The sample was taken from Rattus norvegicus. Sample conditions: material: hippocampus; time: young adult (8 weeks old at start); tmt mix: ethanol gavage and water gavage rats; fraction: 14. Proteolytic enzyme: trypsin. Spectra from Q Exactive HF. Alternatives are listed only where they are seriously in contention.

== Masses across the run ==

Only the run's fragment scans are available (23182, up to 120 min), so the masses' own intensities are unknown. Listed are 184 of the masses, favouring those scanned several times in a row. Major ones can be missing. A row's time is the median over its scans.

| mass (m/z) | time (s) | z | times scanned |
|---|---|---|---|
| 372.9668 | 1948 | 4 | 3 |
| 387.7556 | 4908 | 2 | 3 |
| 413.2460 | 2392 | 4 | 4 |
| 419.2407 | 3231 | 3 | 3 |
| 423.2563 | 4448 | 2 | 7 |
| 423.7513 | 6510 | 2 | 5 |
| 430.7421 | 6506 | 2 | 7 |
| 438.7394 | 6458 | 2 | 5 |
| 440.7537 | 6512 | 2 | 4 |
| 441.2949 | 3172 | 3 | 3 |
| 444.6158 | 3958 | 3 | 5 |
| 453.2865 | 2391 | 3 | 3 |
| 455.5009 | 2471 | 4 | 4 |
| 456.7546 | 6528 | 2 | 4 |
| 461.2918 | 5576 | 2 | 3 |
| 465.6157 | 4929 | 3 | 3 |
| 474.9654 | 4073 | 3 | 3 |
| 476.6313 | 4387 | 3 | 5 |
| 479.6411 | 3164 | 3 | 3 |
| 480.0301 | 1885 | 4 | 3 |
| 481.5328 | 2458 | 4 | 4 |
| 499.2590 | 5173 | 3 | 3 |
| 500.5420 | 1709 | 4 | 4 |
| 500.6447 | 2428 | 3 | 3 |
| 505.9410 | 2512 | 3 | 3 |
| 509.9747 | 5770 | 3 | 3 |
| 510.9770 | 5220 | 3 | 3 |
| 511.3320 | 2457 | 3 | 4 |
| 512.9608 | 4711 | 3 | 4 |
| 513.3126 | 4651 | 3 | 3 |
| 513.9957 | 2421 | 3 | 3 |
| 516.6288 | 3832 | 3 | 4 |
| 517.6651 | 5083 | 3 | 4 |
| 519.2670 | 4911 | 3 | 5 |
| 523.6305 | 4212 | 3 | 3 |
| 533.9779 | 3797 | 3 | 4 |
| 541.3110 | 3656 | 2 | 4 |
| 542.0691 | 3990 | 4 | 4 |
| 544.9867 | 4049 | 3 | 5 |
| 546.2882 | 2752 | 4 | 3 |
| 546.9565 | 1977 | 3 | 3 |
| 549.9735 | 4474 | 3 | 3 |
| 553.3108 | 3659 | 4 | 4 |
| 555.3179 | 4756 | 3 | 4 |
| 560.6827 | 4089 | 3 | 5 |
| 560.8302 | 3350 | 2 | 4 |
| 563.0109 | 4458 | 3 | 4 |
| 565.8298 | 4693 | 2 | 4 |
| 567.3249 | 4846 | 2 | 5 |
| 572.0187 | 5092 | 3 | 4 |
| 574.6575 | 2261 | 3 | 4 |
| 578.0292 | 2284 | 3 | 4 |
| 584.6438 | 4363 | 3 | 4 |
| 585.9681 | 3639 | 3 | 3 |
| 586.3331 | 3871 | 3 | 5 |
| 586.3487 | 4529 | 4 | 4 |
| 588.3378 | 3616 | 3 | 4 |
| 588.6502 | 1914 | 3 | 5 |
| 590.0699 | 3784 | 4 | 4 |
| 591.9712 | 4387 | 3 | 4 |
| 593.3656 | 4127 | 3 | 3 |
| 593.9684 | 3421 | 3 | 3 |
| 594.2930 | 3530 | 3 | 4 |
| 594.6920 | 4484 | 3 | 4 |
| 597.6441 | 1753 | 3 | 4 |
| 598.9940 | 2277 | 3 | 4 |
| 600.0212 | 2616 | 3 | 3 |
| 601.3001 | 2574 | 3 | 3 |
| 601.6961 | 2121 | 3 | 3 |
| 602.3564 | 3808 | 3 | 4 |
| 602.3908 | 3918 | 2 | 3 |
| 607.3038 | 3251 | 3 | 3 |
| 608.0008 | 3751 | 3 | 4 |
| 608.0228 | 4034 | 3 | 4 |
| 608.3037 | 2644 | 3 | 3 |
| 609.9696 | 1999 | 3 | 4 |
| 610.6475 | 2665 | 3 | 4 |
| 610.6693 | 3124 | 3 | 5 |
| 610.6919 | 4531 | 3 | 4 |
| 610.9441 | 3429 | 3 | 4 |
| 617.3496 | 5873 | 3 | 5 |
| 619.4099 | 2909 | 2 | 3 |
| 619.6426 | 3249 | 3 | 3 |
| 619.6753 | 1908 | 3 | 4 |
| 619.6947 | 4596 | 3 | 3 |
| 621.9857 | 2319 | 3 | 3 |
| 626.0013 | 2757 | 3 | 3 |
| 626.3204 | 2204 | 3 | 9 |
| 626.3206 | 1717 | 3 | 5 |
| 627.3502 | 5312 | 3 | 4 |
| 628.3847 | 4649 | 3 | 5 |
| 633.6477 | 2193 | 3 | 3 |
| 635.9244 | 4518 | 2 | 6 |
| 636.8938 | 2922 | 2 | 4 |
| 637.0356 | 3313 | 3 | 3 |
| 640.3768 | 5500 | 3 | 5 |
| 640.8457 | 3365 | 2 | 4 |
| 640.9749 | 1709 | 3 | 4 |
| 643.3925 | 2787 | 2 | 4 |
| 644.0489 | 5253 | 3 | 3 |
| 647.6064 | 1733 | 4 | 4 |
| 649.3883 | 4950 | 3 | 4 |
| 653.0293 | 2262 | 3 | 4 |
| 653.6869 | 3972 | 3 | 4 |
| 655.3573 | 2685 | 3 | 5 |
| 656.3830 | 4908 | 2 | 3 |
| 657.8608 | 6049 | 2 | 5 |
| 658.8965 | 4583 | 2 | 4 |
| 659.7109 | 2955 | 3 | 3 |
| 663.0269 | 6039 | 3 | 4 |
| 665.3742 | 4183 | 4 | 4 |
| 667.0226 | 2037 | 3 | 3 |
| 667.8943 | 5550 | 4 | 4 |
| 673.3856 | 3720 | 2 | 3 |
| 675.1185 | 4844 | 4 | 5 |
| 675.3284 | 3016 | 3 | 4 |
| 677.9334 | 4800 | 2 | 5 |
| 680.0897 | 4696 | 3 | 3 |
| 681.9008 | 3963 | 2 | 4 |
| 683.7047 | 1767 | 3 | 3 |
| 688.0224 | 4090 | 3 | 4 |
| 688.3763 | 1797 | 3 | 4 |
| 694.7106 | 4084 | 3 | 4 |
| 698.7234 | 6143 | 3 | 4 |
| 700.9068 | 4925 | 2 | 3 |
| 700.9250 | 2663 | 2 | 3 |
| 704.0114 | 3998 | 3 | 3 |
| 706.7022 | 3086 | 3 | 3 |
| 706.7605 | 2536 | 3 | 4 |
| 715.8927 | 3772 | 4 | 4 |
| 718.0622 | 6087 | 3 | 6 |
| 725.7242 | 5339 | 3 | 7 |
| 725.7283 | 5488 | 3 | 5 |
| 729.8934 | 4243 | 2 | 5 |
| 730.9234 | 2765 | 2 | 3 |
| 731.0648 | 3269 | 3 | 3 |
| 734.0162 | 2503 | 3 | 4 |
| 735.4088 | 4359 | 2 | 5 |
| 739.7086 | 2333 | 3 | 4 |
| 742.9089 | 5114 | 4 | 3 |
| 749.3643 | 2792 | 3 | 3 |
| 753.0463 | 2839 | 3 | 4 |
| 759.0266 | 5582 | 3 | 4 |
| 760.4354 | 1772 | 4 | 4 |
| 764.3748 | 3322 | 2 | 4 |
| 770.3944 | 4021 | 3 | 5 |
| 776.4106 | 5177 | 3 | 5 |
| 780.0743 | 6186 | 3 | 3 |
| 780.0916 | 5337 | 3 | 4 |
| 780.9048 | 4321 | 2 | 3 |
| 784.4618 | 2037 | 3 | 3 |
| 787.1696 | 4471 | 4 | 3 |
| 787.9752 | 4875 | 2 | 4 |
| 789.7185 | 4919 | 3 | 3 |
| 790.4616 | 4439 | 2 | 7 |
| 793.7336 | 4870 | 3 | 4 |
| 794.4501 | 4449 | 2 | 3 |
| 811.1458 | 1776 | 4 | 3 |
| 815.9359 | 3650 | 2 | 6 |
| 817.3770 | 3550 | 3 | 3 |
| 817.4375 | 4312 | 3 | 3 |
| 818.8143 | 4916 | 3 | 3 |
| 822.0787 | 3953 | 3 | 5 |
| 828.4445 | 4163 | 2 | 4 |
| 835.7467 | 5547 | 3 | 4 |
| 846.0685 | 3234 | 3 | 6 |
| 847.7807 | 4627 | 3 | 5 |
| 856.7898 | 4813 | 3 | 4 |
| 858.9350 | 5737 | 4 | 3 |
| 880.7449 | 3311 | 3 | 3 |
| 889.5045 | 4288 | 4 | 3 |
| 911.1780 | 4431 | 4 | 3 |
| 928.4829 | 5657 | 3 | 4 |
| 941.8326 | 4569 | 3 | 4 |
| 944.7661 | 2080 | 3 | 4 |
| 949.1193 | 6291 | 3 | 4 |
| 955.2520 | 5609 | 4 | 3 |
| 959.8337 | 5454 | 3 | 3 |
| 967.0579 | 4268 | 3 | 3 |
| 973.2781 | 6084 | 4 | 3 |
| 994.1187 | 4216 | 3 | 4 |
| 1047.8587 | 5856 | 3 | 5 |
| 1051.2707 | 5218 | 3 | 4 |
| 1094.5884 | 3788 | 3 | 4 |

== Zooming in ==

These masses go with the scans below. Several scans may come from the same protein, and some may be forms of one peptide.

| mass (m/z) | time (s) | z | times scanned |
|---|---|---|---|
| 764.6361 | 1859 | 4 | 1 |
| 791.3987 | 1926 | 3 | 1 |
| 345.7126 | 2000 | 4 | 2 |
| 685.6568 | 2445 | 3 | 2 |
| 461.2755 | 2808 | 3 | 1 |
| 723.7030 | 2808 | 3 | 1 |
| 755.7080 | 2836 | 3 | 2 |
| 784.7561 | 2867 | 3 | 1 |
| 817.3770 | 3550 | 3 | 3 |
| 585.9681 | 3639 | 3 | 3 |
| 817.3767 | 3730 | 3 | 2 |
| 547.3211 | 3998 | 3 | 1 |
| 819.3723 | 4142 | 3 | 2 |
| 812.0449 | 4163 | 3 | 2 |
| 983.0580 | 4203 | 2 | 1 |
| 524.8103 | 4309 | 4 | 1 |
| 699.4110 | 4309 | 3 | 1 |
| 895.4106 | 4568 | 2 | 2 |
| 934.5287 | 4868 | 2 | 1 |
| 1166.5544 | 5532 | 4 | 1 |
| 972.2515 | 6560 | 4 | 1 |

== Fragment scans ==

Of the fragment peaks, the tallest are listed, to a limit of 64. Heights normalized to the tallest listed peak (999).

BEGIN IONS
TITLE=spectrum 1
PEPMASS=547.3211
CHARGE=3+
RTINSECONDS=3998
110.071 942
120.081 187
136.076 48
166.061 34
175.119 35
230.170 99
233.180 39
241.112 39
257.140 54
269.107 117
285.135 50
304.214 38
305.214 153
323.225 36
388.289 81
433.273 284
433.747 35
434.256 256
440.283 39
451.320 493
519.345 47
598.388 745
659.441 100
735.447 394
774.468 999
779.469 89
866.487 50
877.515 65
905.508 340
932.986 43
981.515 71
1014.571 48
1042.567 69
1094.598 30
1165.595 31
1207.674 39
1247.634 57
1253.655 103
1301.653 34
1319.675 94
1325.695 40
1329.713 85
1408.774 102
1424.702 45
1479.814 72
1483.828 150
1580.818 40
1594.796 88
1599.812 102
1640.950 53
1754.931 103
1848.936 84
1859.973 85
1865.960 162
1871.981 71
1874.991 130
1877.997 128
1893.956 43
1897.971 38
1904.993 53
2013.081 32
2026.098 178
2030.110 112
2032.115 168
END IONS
Assignments:
y1+ +K[TMTpro]	451.320
y2+ +F	598.388
y3+ +H	735.447
y4+ +M	866.487
y4++	433.747
y5+ +D	981.515
y6+ +L	1094.598
y7+ +L	1207.674
b1+ +[TMTpro]-Q	433.273
b3+ +LL	659.441
b4+ +D	774.468
b5+ +M	905.508
b6+ +H	1042.567
a5+	877.515
a6+	1014.571
int MH-CO	241.112
int HF-CO	257.140
int MH	269.107
int HF	285.135
immonium H	110.071
immonium F	120.081
whole tag	305.214
Peptide: [TMTpro]-QLLDMHFK[TMTpro]
Confidence: confident
Source protein: Transcriptional repressor CTCF (Ctcf, Q9R1D1)

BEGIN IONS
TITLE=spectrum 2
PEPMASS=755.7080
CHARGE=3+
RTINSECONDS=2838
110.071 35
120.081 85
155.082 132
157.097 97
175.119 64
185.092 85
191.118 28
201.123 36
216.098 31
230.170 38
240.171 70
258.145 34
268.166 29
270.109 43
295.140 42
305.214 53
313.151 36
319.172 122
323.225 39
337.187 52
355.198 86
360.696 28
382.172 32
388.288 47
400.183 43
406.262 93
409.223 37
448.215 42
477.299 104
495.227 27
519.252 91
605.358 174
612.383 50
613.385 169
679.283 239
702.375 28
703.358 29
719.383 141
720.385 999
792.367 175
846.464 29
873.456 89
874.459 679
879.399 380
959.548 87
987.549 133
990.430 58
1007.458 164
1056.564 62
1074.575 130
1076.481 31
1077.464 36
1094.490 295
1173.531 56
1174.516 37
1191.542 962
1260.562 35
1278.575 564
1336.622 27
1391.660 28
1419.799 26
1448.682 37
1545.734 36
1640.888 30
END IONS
Assignments:
y1+ +R	175.119
y3+ +GS	319.172
y4+ +E	448.215
y5+ +A	519.252
y6+ +C[Carbamidomethyl]	679.283
y7+ +L	792.367
y8+ +S	879.399
y9+ +Q	1007.458
y10+ +S	1094.490
y11+ +P	1191.542
y12+ +S	1278.575
y13+ +I	1391.660
y14+ +G	1448.682
y15+ +P	1545.734
b1+ +[TMTpro]-T	406.262
b2+ +A	477.299
b3+ +Q	605.358
b4+ +D	720.385
b6+ +PG	874.459
b7+ +I	987.549
b8+ +S	1074.575
y4-NH3++	216.098
y9-NH3+	990.430
y9-H2O++	495.227
y10-H2O+	1076.481
y10-NH3+	1077.464
y11-H2O+	1173.531
y11-NH3+	1174.516
y12-H2O+	1260.562
b4-H2O+	702.375
b4-NH3+	703.358
b8-H2O+	1056.564
a6+	846.464
a7+	959.548
int PG	155.082
int SP-CO	157.097
int SP	185.092
int IS	201.123
int GIS	258.145
int PGI	268.166
int DPG	270.109
int PSQ-H2O	295.140
int PSQ	313.151
int PGIS	355.198
int SPSQ	400.183
whole tag	305.214
Peptide: [TMTpro]-TAQDPGISPSQSLC[Carbamidomethyl]AEGSR
Confidence: confident
Source protein: CCM2 scaffold protein (Ccm2, A0A8I5ZT10)

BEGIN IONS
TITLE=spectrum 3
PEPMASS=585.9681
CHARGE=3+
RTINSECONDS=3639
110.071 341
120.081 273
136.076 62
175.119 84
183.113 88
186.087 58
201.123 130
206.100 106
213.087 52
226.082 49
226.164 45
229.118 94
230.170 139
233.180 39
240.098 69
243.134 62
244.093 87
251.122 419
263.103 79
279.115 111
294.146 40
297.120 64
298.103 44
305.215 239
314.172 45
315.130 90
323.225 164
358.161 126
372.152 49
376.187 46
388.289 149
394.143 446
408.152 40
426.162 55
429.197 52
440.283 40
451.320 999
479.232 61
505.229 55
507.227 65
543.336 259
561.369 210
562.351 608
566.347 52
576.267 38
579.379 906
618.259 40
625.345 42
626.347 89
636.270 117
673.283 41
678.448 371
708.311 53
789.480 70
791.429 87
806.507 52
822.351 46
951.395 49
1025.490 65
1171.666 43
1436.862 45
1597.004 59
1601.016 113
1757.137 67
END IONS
Assignments:
y1+ +K[TMTpro]	451.320
y1++	226.164
y2+ +Q	579.379
y3+ +V	678.448
y4+ +Q	806.507
y8++	625.345
b2+ +MF	279.115
b3+ +D	394.143
b4+ +L	507.227
b5+ +E	636.270
y2-H2O+	561.369
y2-NH3+	562.351
y4-NH3+	789.480
b5-H2O+	618.259
a2+	251.122
a4+	479.232
int AN	186.087
int DL-CO	201.123
int NE-H2O	226.082
int DL	229.118
int LE	243.134
int NE	244.093
int FD	263.103
int EAN-H2O	297.120
int LEA	314.172
int EAN	315.130
int DLE	358.161
int NEQ	372.152
int FDL	376.187
int DLEA	429.197
int FDLE	505.229
immonium F	120.081
whole tag	305.215
Peptide: MFDLEANEQVQK[TMTpro]
Confidence: confident
Source protein: A-type potassium channel modulatory protein DPP6 (Dpp6, P46101)

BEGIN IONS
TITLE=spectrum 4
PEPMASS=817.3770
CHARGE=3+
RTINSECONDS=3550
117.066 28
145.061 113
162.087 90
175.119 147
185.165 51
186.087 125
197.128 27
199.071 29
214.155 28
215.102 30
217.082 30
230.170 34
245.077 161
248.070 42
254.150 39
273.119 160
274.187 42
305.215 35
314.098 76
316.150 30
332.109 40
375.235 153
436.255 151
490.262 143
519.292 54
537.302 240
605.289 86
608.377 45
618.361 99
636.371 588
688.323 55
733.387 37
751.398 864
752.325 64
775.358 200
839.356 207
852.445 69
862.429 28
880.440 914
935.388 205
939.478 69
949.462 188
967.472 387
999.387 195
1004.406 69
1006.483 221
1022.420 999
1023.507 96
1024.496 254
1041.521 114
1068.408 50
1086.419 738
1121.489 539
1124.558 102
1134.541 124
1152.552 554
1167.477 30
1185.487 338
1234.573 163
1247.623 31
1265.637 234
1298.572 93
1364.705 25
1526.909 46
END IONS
Assignments:
y1+ +R	175.119
y2+ +V	274.187
y3+ +T	375.235
y4+ +D	490.262
y5+ +D	605.289
y6+ +M[Oxidation]	752.325
y7+ +S	839.356
y8+ +C[Carbamidomethyl]	999.387
y9+ +S	1086.419
y10+ +V	1185.487
y11+ +L	1298.572
b1+ +[TMTpro]-M	436.255
b2+ +T	537.302
b3+ +V	636.371
b4+ +D	751.398
b5+ +E	880.440
b6+ +S	967.472
b7+ +G	1024.496
b8+ +Q	1152.552
b9+ +L	1265.637
b10+ +V	1364.705
y6-CH4SO+	688.323
y7-CH4SO+	775.358
y8-CH4SO+	935.388
y9-CH4SO+	1022.420
y9-H2O+	1068.408
y10-CH4SO+	1121.489
y10-H2O+	1167.477
y11-CH4SO+	1234.573
b2-H2O+	519.292
b3-H2O+	618.361
b4-H2O+	733.387
b5-H2O+	862.429
b6-H2O+	949.462
b7-H2O+	1006.483
b8-H2O+	1134.541
b9-H2O+	1247.623
a3+	608.377
a5+	852.445
a6+	939.478
a8+	1124.558
int SG-CO	117.066
int SG	145.061
int GQ	186.087
int ES-H2O	199.071
int VD	215.102
int ES	217.082
int DE	245.077
int SC[Carbamidomethyl]	248.070
int SGQ	273.119
int DES-H2O	314.098
int TVD	316.150
int DES	332.109
whole tag	305.215
Peptide: [TMTpro]-MTVDESGQLVSC[Carbamidomethyl]SM[Oxidation]DDTVR
Confidence: confident
Source protein: WD repeat-containing protein 1 (Wdr1, Q5RKI0)

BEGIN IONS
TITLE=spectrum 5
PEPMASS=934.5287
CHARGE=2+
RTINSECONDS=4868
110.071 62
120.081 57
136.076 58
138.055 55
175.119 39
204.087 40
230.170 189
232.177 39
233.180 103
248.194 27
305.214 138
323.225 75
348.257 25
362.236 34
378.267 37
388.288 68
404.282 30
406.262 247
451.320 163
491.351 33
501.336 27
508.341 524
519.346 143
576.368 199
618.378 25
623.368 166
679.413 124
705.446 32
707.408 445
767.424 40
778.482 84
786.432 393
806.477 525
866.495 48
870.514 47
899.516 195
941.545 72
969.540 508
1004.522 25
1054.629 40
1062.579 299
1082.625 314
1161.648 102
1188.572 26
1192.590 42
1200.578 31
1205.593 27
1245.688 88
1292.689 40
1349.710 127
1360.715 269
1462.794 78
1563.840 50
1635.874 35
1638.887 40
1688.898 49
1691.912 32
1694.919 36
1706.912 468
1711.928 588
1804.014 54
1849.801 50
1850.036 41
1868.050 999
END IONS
Assignments:
y1+ +K[TMTpro]	451.320
y2+ +G	508.341
y3+ +D	623.368
y4+ +Y	786.432
y5+ +I	899.516
y6+ +Y	1062.579
y7+ +V	1161.648
y8+ +M	1292.689
y9+ +G	1349.710
y10+ +L	1462.794
b1+ +[TMTpro]-T	406.262
b2+ +L	519.346
b3+ +G	576.368
b4+ +M	707.408
b5+ +V	806.477
b6+ +Y	969.540
b7+ +I	1082.625
b8+ +Y	1245.688
b9+ +D	1360.715
b2-H2O+	501.336
a1+	378.267
a2+	491.351
a4+	679.413
a5+	778.482
a6+	941.545
a7+	1054.629
p+	1868.050
immonium Y	136.076
whole tag	305.214
Peptide: [TMTpro]-TLGMVYIYDGK[TMTpro]
Confidence: confident
Source protein: Integrin subunit alpha V (Itgav, F1LZX9)

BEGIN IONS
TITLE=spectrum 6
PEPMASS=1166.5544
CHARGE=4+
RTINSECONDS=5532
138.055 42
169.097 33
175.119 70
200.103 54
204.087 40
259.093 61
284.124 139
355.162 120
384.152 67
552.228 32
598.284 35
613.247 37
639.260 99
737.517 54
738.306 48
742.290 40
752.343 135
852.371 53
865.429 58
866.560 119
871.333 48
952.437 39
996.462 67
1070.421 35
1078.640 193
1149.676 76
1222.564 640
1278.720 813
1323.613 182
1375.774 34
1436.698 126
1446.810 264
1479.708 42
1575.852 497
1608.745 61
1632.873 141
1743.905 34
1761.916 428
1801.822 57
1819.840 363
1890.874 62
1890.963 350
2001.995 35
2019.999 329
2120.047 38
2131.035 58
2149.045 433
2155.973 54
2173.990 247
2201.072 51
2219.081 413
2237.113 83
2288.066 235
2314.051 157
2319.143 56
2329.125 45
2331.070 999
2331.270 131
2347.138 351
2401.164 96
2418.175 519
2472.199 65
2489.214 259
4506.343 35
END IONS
Assignments:
y1+ +R	175.119
y4+ +MMD	552.228
y5+ +S	639.260
y6+ +L	752.343
y7+ +I	865.429
y8+ +M	996.462
y10+ +PE	1222.564
y11+ +T	1323.613
y12+ +L	1436.698
y14+ +GD	1608.745
y16+ +PN	1819.840
y17+ +A	1890.874
y20+ +PAD	2173.990
b1+ +[TMTpro]-K[TMTpro]	737.517
b2+ +E	866.560
b4+ +PD	1078.640
b5+ +A	1149.676
b6+ +E	1278.720
b7+ +P	1375.774
b8+ +A	1446.810
b9+ +E	1575.852
b10+ +G	1632.873
b11+ +E	1761.916
b12+ +E	1890.963
b13+ +E	2019.999
b14+ +E	2149.045
y16-H2O+	1801.822
y20-H2O+	2155.973
b11-H2O+	1743.905
b13-H2O+	2001.995
b14-H2O+	2131.035
b17-H2O+	2401.164
b18-H2O+	2472.199
int PA	169.097
int AQ	200.103
int EE	259.093
int PDA	284.124
int PAEG	355.162
int PNGD	384.152
int PNGDLT	598.284
int PAEGEE	613.247
Peptide: [TMTpro]-K[TMTpro]EPDAEPAEGEEEEAQAAPADAPNGDLTPEMILSMMDR
Confidence: confident
Source protein: Transcriptional repressor CTCF (Ctcf, Q9R1D1)

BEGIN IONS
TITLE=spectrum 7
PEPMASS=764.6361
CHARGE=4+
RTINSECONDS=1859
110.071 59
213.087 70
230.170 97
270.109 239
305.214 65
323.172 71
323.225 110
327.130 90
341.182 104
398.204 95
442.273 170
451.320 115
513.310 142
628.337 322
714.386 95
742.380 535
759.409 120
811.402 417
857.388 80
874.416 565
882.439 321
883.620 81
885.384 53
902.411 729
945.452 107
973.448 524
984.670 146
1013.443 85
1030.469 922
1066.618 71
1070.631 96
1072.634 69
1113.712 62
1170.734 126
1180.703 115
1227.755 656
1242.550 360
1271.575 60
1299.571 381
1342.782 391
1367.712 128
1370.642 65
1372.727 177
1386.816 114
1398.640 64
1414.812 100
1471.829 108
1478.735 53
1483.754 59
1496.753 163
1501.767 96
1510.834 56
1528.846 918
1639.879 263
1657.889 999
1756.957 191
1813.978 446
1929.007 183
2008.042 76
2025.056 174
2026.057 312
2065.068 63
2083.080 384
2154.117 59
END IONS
Assignments:
y1+ +K[TMTpro]	451.320
y2+ +K[TMTpro]	883.620
y3+ +T	984.670
y4+ +E	1113.712
y5+ +G	1170.734
y6+ +G	1227.755
y7+ +N[Deamidated]	1342.782
y8+ +E	1471.829
y9+ +G	1528.846
y10+ +E	1657.889
y11+ +V	1756.957
y12+ +G	1813.978
y13+ +D	1929.007
y14+ +P	2026.057
y15+ +G	2083.080
y16+ +A	2154.117
b1+ +[TMTpro]-H	442.273
b2+ +A	513.310
b3+ +D	628.337
b4+ +N	742.380
b5+ +C[Carbamidomethyl]	902.411
b6+ +A	973.448
b7+ +G	1030.469
b9+ +PD	1242.550
b10+ +G	1299.571
b11+ +V	1398.640
y9-H2O+	1510.834
y10-H2O+	1639.879
y14-H2O+	2008.042
y15-H2O+	2065.068
b5-NH3+	885.384
b7-NH3+	1013.443
a4+	714.386
a5+	874.416
a6+	945.452
a10+	1271.575
a11+	1370.642
int PD	213.087
int GPD	270.109
int GPDG	327.130
immonium H	110.071
whole tag	305.214
Peptide: [TMTpro]-HADNC[Carbamidomethyl]AGPDGVEGEN[Deamidated]GGETK[TMTpro]K[TMTpro]
Confidence: confident
Source protein: Transcriptional repressor CTCF (Ctcf, Q9R1D1)

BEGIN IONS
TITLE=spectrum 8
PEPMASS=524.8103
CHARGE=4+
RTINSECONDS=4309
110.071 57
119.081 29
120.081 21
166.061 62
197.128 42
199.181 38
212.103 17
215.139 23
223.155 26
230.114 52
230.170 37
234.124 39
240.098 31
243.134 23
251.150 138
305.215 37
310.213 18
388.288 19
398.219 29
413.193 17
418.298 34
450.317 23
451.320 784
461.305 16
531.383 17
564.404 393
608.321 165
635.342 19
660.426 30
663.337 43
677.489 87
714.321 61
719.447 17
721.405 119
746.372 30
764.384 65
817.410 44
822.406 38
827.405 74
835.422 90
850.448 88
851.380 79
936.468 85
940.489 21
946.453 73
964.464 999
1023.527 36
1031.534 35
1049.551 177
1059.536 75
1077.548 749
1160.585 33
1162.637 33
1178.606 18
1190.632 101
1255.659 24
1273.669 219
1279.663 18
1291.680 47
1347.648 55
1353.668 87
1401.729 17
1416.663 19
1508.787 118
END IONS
Assignments:
y1+ +K[TMTpro]	451.320
y2+ +I	564.404
y3+ +L	677.489
b2+ +IH	251.150
b3+ +F	398.219
b5+ +QH	663.337
b6+ +T	764.384
b7+ +A	835.422
b8+ +E	964.464
b9+ +L	1077.548
b10+ +I	1190.632
b11+ +T	1291.680
b6-H2O+	746.372
b7-H2O+	817.410
b8-H2O+	946.453
b9-H2O+	1059.536
b11-H2O+	1273.669
b12-H2O+	1401.729
a2+	223.155
a5+	635.342
a8+	936.468
a9+	1049.551
a10+	1162.637
int IT-H2O	197.128
int TQ-H2O	212.103
int IT	215.139
int TQ	230.114
int EL	243.134
int HFQ	413.193
immonium H	110.071
immonium F	120.081
whole tag	305.215
Peptide: IHFQHTAELITQLIK[TMTpro]
Confidence: confident
Source protein: A-type potassium channel modulatory protein DPP6 (Dpp6, P46101)

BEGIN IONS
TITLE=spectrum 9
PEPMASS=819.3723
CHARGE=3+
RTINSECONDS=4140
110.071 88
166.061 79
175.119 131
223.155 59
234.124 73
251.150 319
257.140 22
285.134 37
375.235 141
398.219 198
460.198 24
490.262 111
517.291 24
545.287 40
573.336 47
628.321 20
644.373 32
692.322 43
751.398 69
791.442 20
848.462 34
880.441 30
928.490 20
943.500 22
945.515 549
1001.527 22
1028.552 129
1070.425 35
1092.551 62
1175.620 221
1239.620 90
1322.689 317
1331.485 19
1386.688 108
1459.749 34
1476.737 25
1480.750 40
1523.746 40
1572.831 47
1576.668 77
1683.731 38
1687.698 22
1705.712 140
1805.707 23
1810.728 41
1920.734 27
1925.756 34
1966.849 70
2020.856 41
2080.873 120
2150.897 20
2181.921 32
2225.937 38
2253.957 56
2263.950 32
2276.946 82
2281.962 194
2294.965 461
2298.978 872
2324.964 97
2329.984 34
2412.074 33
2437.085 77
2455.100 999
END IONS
Assignments: -
Peptide: unassigned

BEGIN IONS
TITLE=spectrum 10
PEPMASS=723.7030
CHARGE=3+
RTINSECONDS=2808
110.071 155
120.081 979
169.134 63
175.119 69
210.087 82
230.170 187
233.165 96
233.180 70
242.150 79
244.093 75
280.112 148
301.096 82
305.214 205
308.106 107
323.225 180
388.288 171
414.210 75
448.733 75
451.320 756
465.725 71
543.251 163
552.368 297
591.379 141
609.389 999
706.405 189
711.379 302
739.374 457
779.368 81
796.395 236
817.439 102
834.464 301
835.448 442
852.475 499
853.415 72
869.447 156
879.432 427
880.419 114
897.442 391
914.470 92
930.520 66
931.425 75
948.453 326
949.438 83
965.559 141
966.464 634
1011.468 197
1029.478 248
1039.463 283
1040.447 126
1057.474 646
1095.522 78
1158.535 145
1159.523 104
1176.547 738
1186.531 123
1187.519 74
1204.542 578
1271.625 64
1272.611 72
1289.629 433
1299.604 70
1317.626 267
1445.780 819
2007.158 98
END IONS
Assignments:
y1+ +K[TMTpro]	451.320
y2+ +T	552.368
y3+ +G	609.389
y5+ +QD	852.475
y6+ +L	965.559
b3+ +QER	414.210
b4+ +E	543.251
b6+ +PV	739.374
b7+ +G	796.395
b8+ +T	897.442
b9+ +C[Carbamidomethyl]	1057.474
b10+ +F	1204.542
b11+ +L	1317.626
y3-H2O+	591.379
y4-H2O+	706.405
y5-H2O+	834.464
y5-NH3+	835.448
y13-H2O++	869.447
b7-NH3+	779.368
b8-H2O+	879.432
b8-NH3+	880.419
b9-H2O+	1039.463
b9-NH3+	1040.447
b10-H2O+	1186.531
b10-NH3+	1187.519
b11-H2O+	1299.604
a6+	711.379
a9+	1029.478
a10+	1176.547
a11+	1289.629
int LQ	242.150
int QD	244.093
int C[Carbamidomethyl]F-CO	280.112
int C[Carbamidomethyl]F	308.106
immonium F	120.081
whole tag	305.214
Peptide: QEREPVGTC[Carbamidomethyl]FLQDGTK[TMTpro]
Confidence: confident
Source protein: Integrin subunit alpha V (Itgav, F1LZX9)

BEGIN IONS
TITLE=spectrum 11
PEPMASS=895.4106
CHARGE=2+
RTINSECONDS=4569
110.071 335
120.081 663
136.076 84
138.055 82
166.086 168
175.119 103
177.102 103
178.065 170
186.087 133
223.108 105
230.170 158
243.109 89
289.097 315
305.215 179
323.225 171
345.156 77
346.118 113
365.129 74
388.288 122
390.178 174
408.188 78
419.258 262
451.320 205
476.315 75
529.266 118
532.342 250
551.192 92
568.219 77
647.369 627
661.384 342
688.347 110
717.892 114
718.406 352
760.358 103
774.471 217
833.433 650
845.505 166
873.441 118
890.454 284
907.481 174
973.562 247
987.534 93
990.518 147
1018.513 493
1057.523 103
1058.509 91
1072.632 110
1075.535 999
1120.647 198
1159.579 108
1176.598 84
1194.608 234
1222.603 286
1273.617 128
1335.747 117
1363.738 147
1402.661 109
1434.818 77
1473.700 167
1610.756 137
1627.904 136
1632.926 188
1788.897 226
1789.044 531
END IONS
Assignments:
y1+ +F	166.086
y2+ +G	223.108
y4+ +QG	408.188
y5+ +C[Carbamidomethyl]	568.219
b1+ +[TMTpro]-N	419.258
b2+ +I	532.342
b3+ +D	647.369
b4+ +A	718.406
b5+ +D	833.433
b6+ +G	890.454
b7+ +Q	1018.513
b8+ +G	1075.535
b9+ +F	1222.603
y4-H2O+	390.178
y5-NH3+	551.192
b8-H2O+	1057.523
b8-NH3+	1058.509
a7+	990.518
a9+	1194.608
int GQ	186.087
int GQG	243.109
int C[Carbamidomethyl]Q	289.097
int C[Carbamidomethyl]QG	346.118
int GFC[Carbamidomethyl]	365.129
immonium F	120.081
whole tag	305.215
Peptide: [TMTpro]-NIDADGQGFC[Carbamidomethyl]QGGF
Confidence: confident
Source protein: Integrin subunit alpha V (Itgav, F1LZX9)

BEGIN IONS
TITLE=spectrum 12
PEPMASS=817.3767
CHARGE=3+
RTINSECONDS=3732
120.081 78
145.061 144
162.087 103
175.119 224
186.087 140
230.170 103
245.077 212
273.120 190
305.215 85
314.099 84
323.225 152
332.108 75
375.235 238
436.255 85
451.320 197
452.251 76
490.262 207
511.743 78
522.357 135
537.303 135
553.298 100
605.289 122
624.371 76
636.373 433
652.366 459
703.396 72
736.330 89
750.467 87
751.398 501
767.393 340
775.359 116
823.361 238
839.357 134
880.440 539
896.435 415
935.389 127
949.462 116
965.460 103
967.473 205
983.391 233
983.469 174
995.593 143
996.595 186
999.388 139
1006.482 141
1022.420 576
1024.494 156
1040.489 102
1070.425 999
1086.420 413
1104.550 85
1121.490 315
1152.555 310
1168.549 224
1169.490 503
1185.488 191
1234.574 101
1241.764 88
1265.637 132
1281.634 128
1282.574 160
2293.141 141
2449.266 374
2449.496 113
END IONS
The same precursor as scan 4, but 3 min later. A modification may sit on another residue here, which would move the fragments between the two sites. Shared peaks include scan 4's y1+, y3+, y4+ and y5+.
Assignments:
y1+ +R	175.119
y3+ +TV	375.235
y4+ +D	490.262
y5+ +D	605.289
y6+ +M	736.330
y7+ +S	823.361
y8+ +C[Carbamidomethyl]	983.391
y9+ +S	1070.425
y10+ +V	1169.490
y11+ +L	1282.574
b1+ +[TMTpro]-M[Oxidation]	452.251
b2+ +T	553.298
b3+ +V	652.366
b4+ +D	767.393
b5+ +E	896.435
b6+ +S	983.469
b7+ +G	1040.489
b8+ +Q	1168.549
b9+ +L	1281.634
b4-CH4SO+	703.396
b6-H2O+	965.460
b8-CH4SO+	1104.550
a3+	624.371
int SGQ	273.120
int DES-H2O	314.099
int DES	332.108
whole tag	305.215
Peptide: [TMTpro]-M[Oxidation]TVDESGQLVSC[Carbamidomethyl]SMDDTVR
Confidence: likely
Also possible: [TMTpro]-MTVDESGQLVSC[Carbamidomethyl]SM[Oxidation]DDTVR, unlikely
Source protein: WD repeat-containing protein 1 (Wdr1, Q5RKI0)

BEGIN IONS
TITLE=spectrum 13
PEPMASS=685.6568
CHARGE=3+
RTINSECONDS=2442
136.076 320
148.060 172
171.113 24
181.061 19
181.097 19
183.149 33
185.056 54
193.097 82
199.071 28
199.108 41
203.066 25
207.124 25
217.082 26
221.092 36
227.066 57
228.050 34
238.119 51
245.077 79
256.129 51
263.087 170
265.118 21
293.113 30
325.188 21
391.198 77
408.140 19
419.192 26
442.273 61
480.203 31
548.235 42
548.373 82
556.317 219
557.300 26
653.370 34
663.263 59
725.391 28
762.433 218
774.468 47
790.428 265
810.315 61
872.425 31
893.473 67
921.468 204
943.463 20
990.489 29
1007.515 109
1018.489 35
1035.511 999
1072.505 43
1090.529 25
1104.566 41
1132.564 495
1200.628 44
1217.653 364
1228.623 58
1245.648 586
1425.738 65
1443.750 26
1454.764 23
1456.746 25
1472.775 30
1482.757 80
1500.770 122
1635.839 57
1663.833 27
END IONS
Assignments:
y1+ +E	148.060
y2+ +D	263.087
y7+	810.315
b1+ +[TMTpro]-H	442.273
b2+ +N	556.317
b3+ +P	653.370
b4+ +H	790.428
b5+ +M	921.468
b6+ +N	1035.511
b7+ +P	1132.564
b8+ +L	1245.648
b10+ +PT	1443.750
b11+ +G	1500.770
b12+ +Y	1663.833
y2-H2O+	245.077
b6-NH3+	1018.489
b8-NH3+	1228.623
b10-H2O+	1425.738
b11-H2O+	1482.757
a4+	762.433
a5+	893.473
a6+	1007.515
a7+	1104.566
a8+	1217.653
a11+	1472.775
a12+	1635.839
int PT-CO	171.113
int PT-H2O	181.097
int GY-CO	193.097
int PT	199.108
int GY	221.092
int PTG-H2O	238.119
int PTG	256.129
int YE-CO	265.118
int YE	293.113
int NPL	325.188
int YED	408.140
int PTGY	419.192
int NPHM	480.203
int PTGYE	548.235
int PTGYED	663.263
immonium Y	136.076
Peptide: [TMTpro]-HNPHMNPLPTGYEDE
Confidence: confident
Source protein: Cytochrome c oxidase subunit 6A1, mitochondrial (Cox6a1, P10818)

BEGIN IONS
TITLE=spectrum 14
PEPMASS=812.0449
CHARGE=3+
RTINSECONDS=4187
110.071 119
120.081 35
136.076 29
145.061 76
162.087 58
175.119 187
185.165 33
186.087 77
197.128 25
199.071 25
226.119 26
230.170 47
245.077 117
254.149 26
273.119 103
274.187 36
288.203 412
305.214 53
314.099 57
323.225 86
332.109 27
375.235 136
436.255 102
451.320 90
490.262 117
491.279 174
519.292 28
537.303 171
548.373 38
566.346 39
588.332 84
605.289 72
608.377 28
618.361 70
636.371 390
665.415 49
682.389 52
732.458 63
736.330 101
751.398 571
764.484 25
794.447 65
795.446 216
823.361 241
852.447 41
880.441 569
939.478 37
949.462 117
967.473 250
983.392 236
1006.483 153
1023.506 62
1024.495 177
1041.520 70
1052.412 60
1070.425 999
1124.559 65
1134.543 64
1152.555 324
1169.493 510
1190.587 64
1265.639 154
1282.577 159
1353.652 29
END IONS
Against scan 4, the neutral mass is about 16.00 Da lighter. Shared peaks include that scan's b7+, b8+, b9+, y1+, y2+, y3+, y4+ and y5+. Shifted by that mass: that scan's y6+ to 736.330, y7+ to 823.361, y8+ to 983.392, y9+ to 1070.425, y10+ to 1169.493.
Assignments:
y1+ +R	175.119
y2+ +V	274.187
y3+ +T	375.235
y4+ +D	490.262
y5+ +D	605.289
y6+ +M	736.330
y7+ +S	823.361
y8+ +C[Carbamidomethyl]	983.392
y9+ +S	1070.425
y10+ +V	1169.493
y11+ +L	1282.577
b1+ +[TMTpro]-M	436.255
b2+ +T	537.303
b3+ +V	636.371
b4+ +D	751.398
b5+ +E	880.441
b6+ +S	967.473
b7+ +G	1024.495
b8+ +Q	1152.555
b9+ +L	1265.639
y9-H2O+	1052.412
b2-H2O+	519.292
b3-H2O+	618.361
b6-H2O+	949.462
b7-H2O+	1006.483
b8-H2O+	1134.543
a3+	608.377
a5+	852.447
a6+	939.478
a8+	1124.559
int SG	145.061
int GQ	186.087
int DE	245.077
int SGQ	273.119
int DES-H2O	314.099
int DES	332.109
whole tag	305.214
Peptide: [TMTpro]-MTVDESGQLVSC[Carbamidomethyl]SMDDTVR
Confidence: confident
Source protein: WD repeat-containing protein 1 (Wdr1, Q5RKI0)

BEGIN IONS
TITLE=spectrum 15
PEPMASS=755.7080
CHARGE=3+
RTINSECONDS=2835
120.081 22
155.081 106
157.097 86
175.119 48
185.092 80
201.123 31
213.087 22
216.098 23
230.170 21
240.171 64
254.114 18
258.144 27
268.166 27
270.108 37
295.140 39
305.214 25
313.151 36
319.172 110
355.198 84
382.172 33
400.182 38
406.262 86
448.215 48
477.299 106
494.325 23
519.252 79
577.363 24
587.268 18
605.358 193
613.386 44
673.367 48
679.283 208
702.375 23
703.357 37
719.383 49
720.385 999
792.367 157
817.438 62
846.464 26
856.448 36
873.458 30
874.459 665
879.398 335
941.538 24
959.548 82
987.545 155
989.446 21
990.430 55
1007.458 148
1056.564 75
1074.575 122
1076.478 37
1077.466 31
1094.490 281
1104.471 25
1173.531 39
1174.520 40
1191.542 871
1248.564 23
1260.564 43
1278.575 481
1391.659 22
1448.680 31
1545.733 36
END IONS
The same precursor as scan 2 and at about the same time. The peaks in common include that scan's y8+, y9+, y10+, y11+, y12+, y13+, y14+ and y15+.
Assignments:
y1+ +R	175.119
y3+ +GS	319.172
y4+ +E	448.215
y5+ +A	519.252
y6+ +C[Carbamidomethyl]	679.283
y7+ +L	792.367
y8+ +S	879.398
y9+ +Q	1007.458
y10+ +S	1094.490
y11+ +P	1191.542
y12+ +S	1278.575
y13+ +I	1391.659
y14+ +G	1448.680
y15+ +P	1545.733
b1+ +[TMTpro]-T	406.262
b2+ +A	477.299
b3+ +Q	605.358
b4+ +D	720.385
b5+ +P	817.438
b6+ +G	874.459
b7+ +I	987.545
b8+ +S	1074.575
y4-NH3++	216.098
y9-H2O+	989.446
y9-NH3+	990.430
y10-H2O+	1076.478
y10-NH3+	1077.466
y11-H2O+	1173.531
y11-NH3+	1174.520
y11-H2O++	587.268
y12-H2O+	1260.564
b4-H2O+	702.375
b4-NH3+	703.357
b6-H2O+	856.448
b8-H2O+	1056.564
a3+	577.363
a6+	846.464
a7+	959.548
int PG	155.081
int SP-CO	157.097
int SP	185.092
int IS	201.123
int DP	213.087
int GIS	258.144
int PGI	268.166
int DPG	270.108
int PSQ-H2O	295.140
int PSQ	313.151
int PGIS	355.198
int SPSQ	400.182
whole tag	305.214
Peptide: [TMTpro]-TAQDPGISPSQSLC[Carbamidomethyl]AEGSR
Confidence: confident
Source protein: CCM2 scaffold protein (Ccm2, A0A8I5ZT10)

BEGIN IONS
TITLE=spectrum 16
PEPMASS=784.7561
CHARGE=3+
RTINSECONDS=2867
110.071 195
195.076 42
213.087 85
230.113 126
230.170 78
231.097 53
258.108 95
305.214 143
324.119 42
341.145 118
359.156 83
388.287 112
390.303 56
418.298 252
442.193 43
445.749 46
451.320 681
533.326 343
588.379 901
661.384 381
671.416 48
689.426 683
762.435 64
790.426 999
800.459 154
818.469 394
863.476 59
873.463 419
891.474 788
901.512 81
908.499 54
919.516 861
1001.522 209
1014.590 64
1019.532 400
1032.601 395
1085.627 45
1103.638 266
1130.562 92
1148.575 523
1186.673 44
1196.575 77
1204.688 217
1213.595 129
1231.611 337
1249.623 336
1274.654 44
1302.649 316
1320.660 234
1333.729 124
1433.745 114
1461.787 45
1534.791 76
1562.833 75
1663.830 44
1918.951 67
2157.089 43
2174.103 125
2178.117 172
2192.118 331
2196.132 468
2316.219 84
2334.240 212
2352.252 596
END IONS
Assignments:
y1+ +K[TMTpro]	451.320
y2+ +H	588.379
y3+ +T	689.426
y4+ +E	818.469
y5+ +T	919.516
y6+ +L	1032.601
y7+ +A	1103.638
y8+ +T	1204.688
y9+ +E	1333.729
y10+ +Q	1461.787
y11+ +T	1562.833
b1+ +[TMTpro]-I	418.298
b2+ +D	533.326
b3+ +Q	661.384
b4+ +E	790.426
b5+ +T	891.474
b6+ +Q	1019.532
b7+ +E	1148.575
b8+ +T	1249.623
b9+ +A	1320.660
b10+ +L	1433.745
b11+ +T	1534.791
b12+ +E	1663.830
y3-H2O+	671.416
y4-H2O+	800.459
y5-H2O+	901.512
y6-H2O+	1014.590
y7-H2O+	1085.627
y8-H2O+	1186.673
b5-H2O+	873.463
b6-H2O+	1001.522
b7-H2O+	1130.562
b8-H2O+	1231.611
b9-H2O+	1302.649
a1+	390.303
a4+	762.435
a5+	863.476
p+	2352.252
int ET-H2O	213.087
int TQ	230.113
int ET	231.097
int QE	258.108
int QET-H2O	341.145
int QET	359.156
immonium H	110.071
whole tag	305.214
Peptide: [TMTpro]-IDQETQETALTETHK[TMTpro]
Confidence: confident
Source protein: Formin 2 (Fmn2, A0A8I6AUE2)

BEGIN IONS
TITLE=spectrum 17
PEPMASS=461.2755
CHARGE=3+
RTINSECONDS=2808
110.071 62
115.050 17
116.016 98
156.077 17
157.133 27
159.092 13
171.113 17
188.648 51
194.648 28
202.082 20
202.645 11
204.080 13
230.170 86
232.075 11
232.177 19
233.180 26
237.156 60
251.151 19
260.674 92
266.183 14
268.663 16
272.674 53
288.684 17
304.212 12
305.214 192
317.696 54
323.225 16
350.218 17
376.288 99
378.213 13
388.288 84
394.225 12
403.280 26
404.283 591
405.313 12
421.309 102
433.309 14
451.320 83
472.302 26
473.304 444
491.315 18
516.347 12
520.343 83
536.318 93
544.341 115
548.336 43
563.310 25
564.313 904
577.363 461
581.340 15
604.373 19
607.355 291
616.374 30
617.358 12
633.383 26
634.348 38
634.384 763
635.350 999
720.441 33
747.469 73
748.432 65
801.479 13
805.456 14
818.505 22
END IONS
Assignments:
y1+ +K[TMTpro]	451.320
y2+ +S[Dehydrated]	520.343
y2++	260.674
y3+ +G	577.363
y4+ +G	634.384
y4++	317.696
y5+ +L	747.469
y6+ +A	818.505
b1+ +[TMTpro]-V	404.283
b2+ +C[Carbamidomethyl]	564.313
b3+ +A	635.350
b4+ +L	748.432
b5+ +G	805.456
y1-H2O+	433.309
y4-H2O+	616.374
y4-NH3+	617.358
y6-NH3+	801.479
a1+	376.288
a2+	536.318
a3+	607.355
a4+	720.441
int GG	115.050
int LG	171.113
int C[Carbamidomethyl]A-CO	204.080
int C[Carbamidomethyl]A	232.075
whole tag	305.214
Peptide: [TMTpro]-VC[Carbamidomethyl]ALGGS[Dehydrated]K[TMTpro]
Confidence: probable
Source protein: WD repeat-containing protein 1 (Wdr1, Q5RKI0)

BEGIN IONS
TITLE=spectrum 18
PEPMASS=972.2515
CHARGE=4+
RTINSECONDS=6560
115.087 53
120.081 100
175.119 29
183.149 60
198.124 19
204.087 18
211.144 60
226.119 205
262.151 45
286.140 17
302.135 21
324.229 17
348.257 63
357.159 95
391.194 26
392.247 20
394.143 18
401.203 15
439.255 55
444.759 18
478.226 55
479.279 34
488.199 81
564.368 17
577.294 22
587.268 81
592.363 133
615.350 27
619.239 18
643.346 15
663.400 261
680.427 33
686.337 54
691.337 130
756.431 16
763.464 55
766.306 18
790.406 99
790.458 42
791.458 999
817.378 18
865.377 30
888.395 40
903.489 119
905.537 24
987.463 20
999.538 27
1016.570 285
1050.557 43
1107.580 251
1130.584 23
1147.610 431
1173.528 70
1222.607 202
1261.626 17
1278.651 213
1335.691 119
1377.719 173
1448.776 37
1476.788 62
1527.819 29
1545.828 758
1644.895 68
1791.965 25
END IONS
Assignments:
y1+ +R	175.119
y2+ +S	262.151
y3+ +E	391.194
y4+ +S	478.226
y5+ +V	577.294
y6+ +N	691.337
y7+ +V	790.406
y8+ +L	903.489
y9+ +F	1050.557
y10+ +G	1107.580
y11+ +D	1222.607
y12+ +L	1335.691
y13+ +L	1448.776
y14+ +P	1545.828
y15+ +V	1644.895
y16+ +F	1791.965
b1+ +[TMTpro]-S	392.247
b2+ +S	479.279
b3+ +L	592.363
b4+ +A	663.400
b5+ +Q	791.458
b7+ +PQ	1016.570
b8+ +M	1147.610
b9+ +M	1278.651
b10+ +V	1377.719
b11+ +V	1476.788
y14-H2O+	1527.819
b7-NH3+	999.538
b8-NH3+	1130.584
b9-NH3+	1261.626
a3+	564.368
a5+	763.464
int PL-CO	183.149
int QP-CO	198.124
int PL	211.144
int QP	226.119
int DVA	286.140
int VSD	302.135
int PLL	324.229
int PQM	357.159
int DMF	394.143
int VVSD	401.203
int PLLD	439.255
int PQMM	488.199
int PQMMV	587.268
int PLLDGF	643.346
int PQMMVV	686.337
immonium F	120.081
Peptide: [TMTpro]-SSLAQPQMMVVSDVADMFVPLLDGFLVNVSESR
Confidence: confident
Source protein: SEC24 homolog C, COPII coat complex component (Sec24c, A0A0G2K626)

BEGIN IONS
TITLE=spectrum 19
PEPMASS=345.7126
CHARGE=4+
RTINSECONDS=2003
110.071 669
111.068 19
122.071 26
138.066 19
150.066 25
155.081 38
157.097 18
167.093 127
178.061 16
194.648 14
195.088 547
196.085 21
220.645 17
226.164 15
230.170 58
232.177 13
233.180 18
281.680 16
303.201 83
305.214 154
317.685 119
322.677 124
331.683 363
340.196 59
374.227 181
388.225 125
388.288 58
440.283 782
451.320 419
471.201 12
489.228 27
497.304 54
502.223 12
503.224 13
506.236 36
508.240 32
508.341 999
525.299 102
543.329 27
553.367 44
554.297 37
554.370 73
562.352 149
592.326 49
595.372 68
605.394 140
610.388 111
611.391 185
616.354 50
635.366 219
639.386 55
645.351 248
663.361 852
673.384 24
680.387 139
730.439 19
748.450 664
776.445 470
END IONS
Assignments:
y1+ +K[TMTpro]	451.320
y1++	226.164
y2+ +G	508.341
y3+ +P	605.394
y3++	303.201
b3++ +[TMTpro]-HGY	331.683
b4++ +I	388.225
b3-H2O++	322.677
immonium H	110.071
whole tag	305.214
Peptide: [TMTpro]-HGYIPGK[TMTpro]
Confidence: probable
Source protein: Coronin (Coro1c, A6J220)

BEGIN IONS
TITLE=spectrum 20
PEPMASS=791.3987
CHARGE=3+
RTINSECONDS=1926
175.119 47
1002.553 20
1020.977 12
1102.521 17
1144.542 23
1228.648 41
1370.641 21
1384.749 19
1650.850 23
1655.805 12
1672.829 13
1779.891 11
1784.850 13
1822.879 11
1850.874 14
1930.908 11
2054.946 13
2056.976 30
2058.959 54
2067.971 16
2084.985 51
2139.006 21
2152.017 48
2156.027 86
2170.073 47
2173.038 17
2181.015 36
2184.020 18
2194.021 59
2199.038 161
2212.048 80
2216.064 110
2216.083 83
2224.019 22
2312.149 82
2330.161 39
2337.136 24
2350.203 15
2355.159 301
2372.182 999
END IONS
Assignments:
y1+ +R	175.119
y8+	1002.553
y10+ +PE	1228.648
y11+ +R	1384.749
y13+ +HE	1650.850
y15+ +EE[Cation:Na]	1930.908
b6+	1144.542
b8+ +PE	1370.641
b12+	1850.874
b14+ +PH	2084.985
y14-NH3+	1784.850
b14-NH3+	2067.971
a12+	1822.879
p+	2372.182
Peptide: [TMTpro]-HEEHERPEFVAYPHLR and a sodium ion in place of a proton (+21.982 Da), position not fixed by the fragments
Confidence: possible
Source protein: Cytochrome c oxidase subunit 6A1, mitochondrial (Cox6a1, P10818), if the peptide is right

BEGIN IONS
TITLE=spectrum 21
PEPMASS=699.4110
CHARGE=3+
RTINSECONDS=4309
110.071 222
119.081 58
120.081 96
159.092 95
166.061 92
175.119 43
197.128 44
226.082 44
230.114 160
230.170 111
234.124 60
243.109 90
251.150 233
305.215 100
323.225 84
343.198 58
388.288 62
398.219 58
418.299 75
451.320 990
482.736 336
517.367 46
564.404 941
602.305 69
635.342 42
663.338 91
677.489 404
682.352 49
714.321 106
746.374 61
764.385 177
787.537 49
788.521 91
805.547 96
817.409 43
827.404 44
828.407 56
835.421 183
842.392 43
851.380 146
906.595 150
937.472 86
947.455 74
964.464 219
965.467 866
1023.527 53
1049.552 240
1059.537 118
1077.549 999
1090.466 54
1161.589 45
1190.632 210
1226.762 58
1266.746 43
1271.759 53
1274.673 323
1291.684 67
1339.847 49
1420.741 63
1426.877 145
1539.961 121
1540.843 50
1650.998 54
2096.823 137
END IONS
The same neutral mass as scan 8, in a different charge state and at about the same time. The peaks in common include that scan's b7+, b8+, b9+, b10+, b11+, y1+, y2+ and y3+.
Assignments:
y1+ +K[TMTpro]	451.320
y2+ +I	564.404
y3+ +L	677.489
y4+ +Q	805.547
y5+ +T	906.595
b2+ +IH	251.150
b3+ +F	398.219
b5+ +QH	663.338
b6+ +T	764.385
b7+ +A	835.421
b8+ +E	964.464
b8++	482.736
b9+ +L	1077.549
b10+ +I	1190.632
b11+ +T	1291.684
y4-H2O+	787.537
y4-NH3+	788.521
b6-H2O+	746.374
b7-H2O+	817.409
b9-H2O+	1059.537
a5+	635.342
a9+	1049.552
int TQ	230.114
int ITQ	343.198
immonium H	110.071
immonium F	120.081
whole tag	305.215
Peptide: IHFQHTAELITQLIK[TMTpro]
Confidence: confident
Source protein: A-type potassium channel modulatory protein DPP6 (Dpp6, P46101)

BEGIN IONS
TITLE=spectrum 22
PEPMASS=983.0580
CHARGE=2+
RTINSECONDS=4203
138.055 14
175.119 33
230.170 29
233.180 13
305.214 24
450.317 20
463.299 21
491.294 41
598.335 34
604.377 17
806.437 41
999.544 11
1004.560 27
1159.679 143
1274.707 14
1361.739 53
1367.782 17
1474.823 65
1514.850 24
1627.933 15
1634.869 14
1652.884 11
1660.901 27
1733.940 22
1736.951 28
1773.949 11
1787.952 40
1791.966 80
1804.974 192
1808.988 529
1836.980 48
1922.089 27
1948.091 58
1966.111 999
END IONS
Assignments:
y1+ +R	175.119
y4+ +FIY	598.335
y6+ +K[TMTpro]E	1159.679
y7+ +D	1274.707
y8+ +S	1361.739
y9+ +I	1474.823
b1+ +[TMTpro]-W	491.294
b2+ +I	604.377
b4+ +SD	806.437
b6+ +K[TMTpro]E	1367.782
b7+ +F	1514.850
b8+ +I	1627.933
a1+	463.299
whole tag	305.214
Peptide: [TMTpro]-WISDK[TMTpro]EFIYR
Confidence: confident
Source protein: A-type potassium channel modulatory protein DPP6 (Dpp6, P46101)

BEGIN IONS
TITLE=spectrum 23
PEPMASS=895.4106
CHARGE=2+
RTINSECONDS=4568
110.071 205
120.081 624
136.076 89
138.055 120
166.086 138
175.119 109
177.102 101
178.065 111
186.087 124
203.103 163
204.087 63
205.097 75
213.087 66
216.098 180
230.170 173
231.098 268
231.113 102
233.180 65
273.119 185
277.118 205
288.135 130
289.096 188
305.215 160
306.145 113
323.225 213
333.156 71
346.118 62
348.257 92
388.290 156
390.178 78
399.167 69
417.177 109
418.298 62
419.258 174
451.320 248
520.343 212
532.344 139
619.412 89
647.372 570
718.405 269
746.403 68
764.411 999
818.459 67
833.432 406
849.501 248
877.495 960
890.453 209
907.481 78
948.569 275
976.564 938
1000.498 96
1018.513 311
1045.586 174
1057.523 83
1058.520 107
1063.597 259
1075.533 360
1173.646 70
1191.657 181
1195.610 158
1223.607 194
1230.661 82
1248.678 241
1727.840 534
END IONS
Same precursor as scan 11 and at about the same time. Shared peaks include scan 11's b2+, b3+, b4+, b5+, b6+, b7+, b8+ and y1+.
Assignments:
y1+ +F	166.086
b1+ +[TMTpro]-N	419.258
b2+ +I	532.344
b3+ +D	647.372
b4+ +A	718.405
b5+ +D	833.432
b6+ +G	890.453
b7+ +Q	1018.513
b8+ +G	1075.533
y2-H2O+	205.097
y4-H2O+	390.178
b7-H2O+	1000.498
b8-H2O+	1057.523
int QGF	333.156
int C[Carbamidomethyl]QG	346.118
immonium F	120.081
whole tag	305.215
b8-H2O+ 13C	1058.520
Peptide: [TMTpro]-NIDADGQGFC[Carbamidomethyl]QGGF
Confidence: confident
Source protein: Integrin subunit alpha V (Itgav, F1LZX9)

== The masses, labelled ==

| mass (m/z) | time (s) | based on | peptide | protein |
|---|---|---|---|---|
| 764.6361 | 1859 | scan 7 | [TMTpro]-HADNC[Carbamidomethyl]AGPDGVEGEN[Deamidated]GGETK[TMTpro]K[TMTpro] | Ctcf |
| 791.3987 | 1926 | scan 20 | [TMTpro]-HEEHERPEFVAYPHLR + a sodium ion in place of a proton (+21.982 Da) (site open) (only a guess) | Cox6a1, if the peptide is right |
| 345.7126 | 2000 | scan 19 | [TMTpro]-HGYIPGK[TMTpro] | Coro1c |
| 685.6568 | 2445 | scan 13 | [TMTpro]-HNPHMNPLPTGYEDE | Cox6a1 |
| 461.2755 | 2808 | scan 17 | [TMTpro]-VC[Carbamidomethyl]ALGGS[Dehydrated]K[TMTpro] | Wdr1 |
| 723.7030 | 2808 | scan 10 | QEREPVGTC[Carbamidomethyl]FLQDGTK[TMTpro] | Itgav |
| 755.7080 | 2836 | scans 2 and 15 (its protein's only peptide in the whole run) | [TMTpro]-TAQDPGISPSQSLC[Carbamidomethyl]AEGSR | Ccm2 (rests on one peptide) |
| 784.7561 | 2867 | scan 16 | [TMTpro]-IDQETQETALTETHK[TMTpro] | Fmn2 |
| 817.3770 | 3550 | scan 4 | [TMTpro]-MTVDESGQLVSC[Carbamidomethyl]SM[Oxidation]DDTVR | Wdr1 |
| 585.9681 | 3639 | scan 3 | MFDLEANEQVQK[TMTpro] | Dpp6 |
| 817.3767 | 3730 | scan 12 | [TMTpro]-M[Oxidation]TVDESGQLVSC[Carbamidomethyl]SMDDTVR (site uncertain) | Wdr1 |
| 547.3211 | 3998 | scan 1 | [TMTpro]-QLLDMHFK[TMTpro] | Ctcf |
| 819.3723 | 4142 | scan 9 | unassigned | - |
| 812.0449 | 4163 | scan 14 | [TMTpro]-MTVDESGQLVSC[Carbamidomethyl]SMDDTVR | Wdr1 |
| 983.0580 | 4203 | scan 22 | [TMTpro]-WISDK[TMTpro]EFIYR | Dpp6 |
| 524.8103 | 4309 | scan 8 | IHFQHTAELITQLIK[TMTpro] | Dpp6 |
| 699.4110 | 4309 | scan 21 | IHFQHTAELITQLIK[TMTpro] | Dpp6 |
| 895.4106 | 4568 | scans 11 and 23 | [TMTpro]-NIDADGQGFC[Carbamidomethyl]QGGF | Itgav |
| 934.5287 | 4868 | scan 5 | [TMTpro]-TLGMVYIYDGK[TMTpro] | Itgav |
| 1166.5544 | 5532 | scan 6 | [TMTpro]-K[TMTpro]EPDAEPAEGEEEEAQAAPADAPNGDLTPEMILSMMDR | Ctcf |
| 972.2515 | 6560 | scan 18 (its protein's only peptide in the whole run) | [TMTpro]-SSLAQPQMMVVSDVADMFVPLLDGFLVNVSESR | Sec24c (rests on one peptide) |

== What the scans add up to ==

- Scans 1, 6 and 7: 3 peptides of Transcriptional repressor CTCF (Ctcf, Q9R1D1). These scans cover residues 536-543, 573-593 and 700-737 of its 737 residues.
- Scans 3, 8, 21 and 22: 3 peptides of A-type potassium channel modulatory protein DPP6 (Dpp6, P46101). These scans cover residues 144-153, 567-578 and 789-803 of its 859 residues.
- Scans 4, 12, 14 and 17: 2 peptides of WD repeat-containing protein 1 (Wdr1, Q5RKI0). These scans cover residues 224-231 and 371-389 of its 606 residues.
- Scans 5, 10, 11 and 23: 3 peptides of Integrin subunit alpha V (Itgav, F1LZX9). These scans cover residues 150-165, 176-189 and 279-289 of its 1043 residues.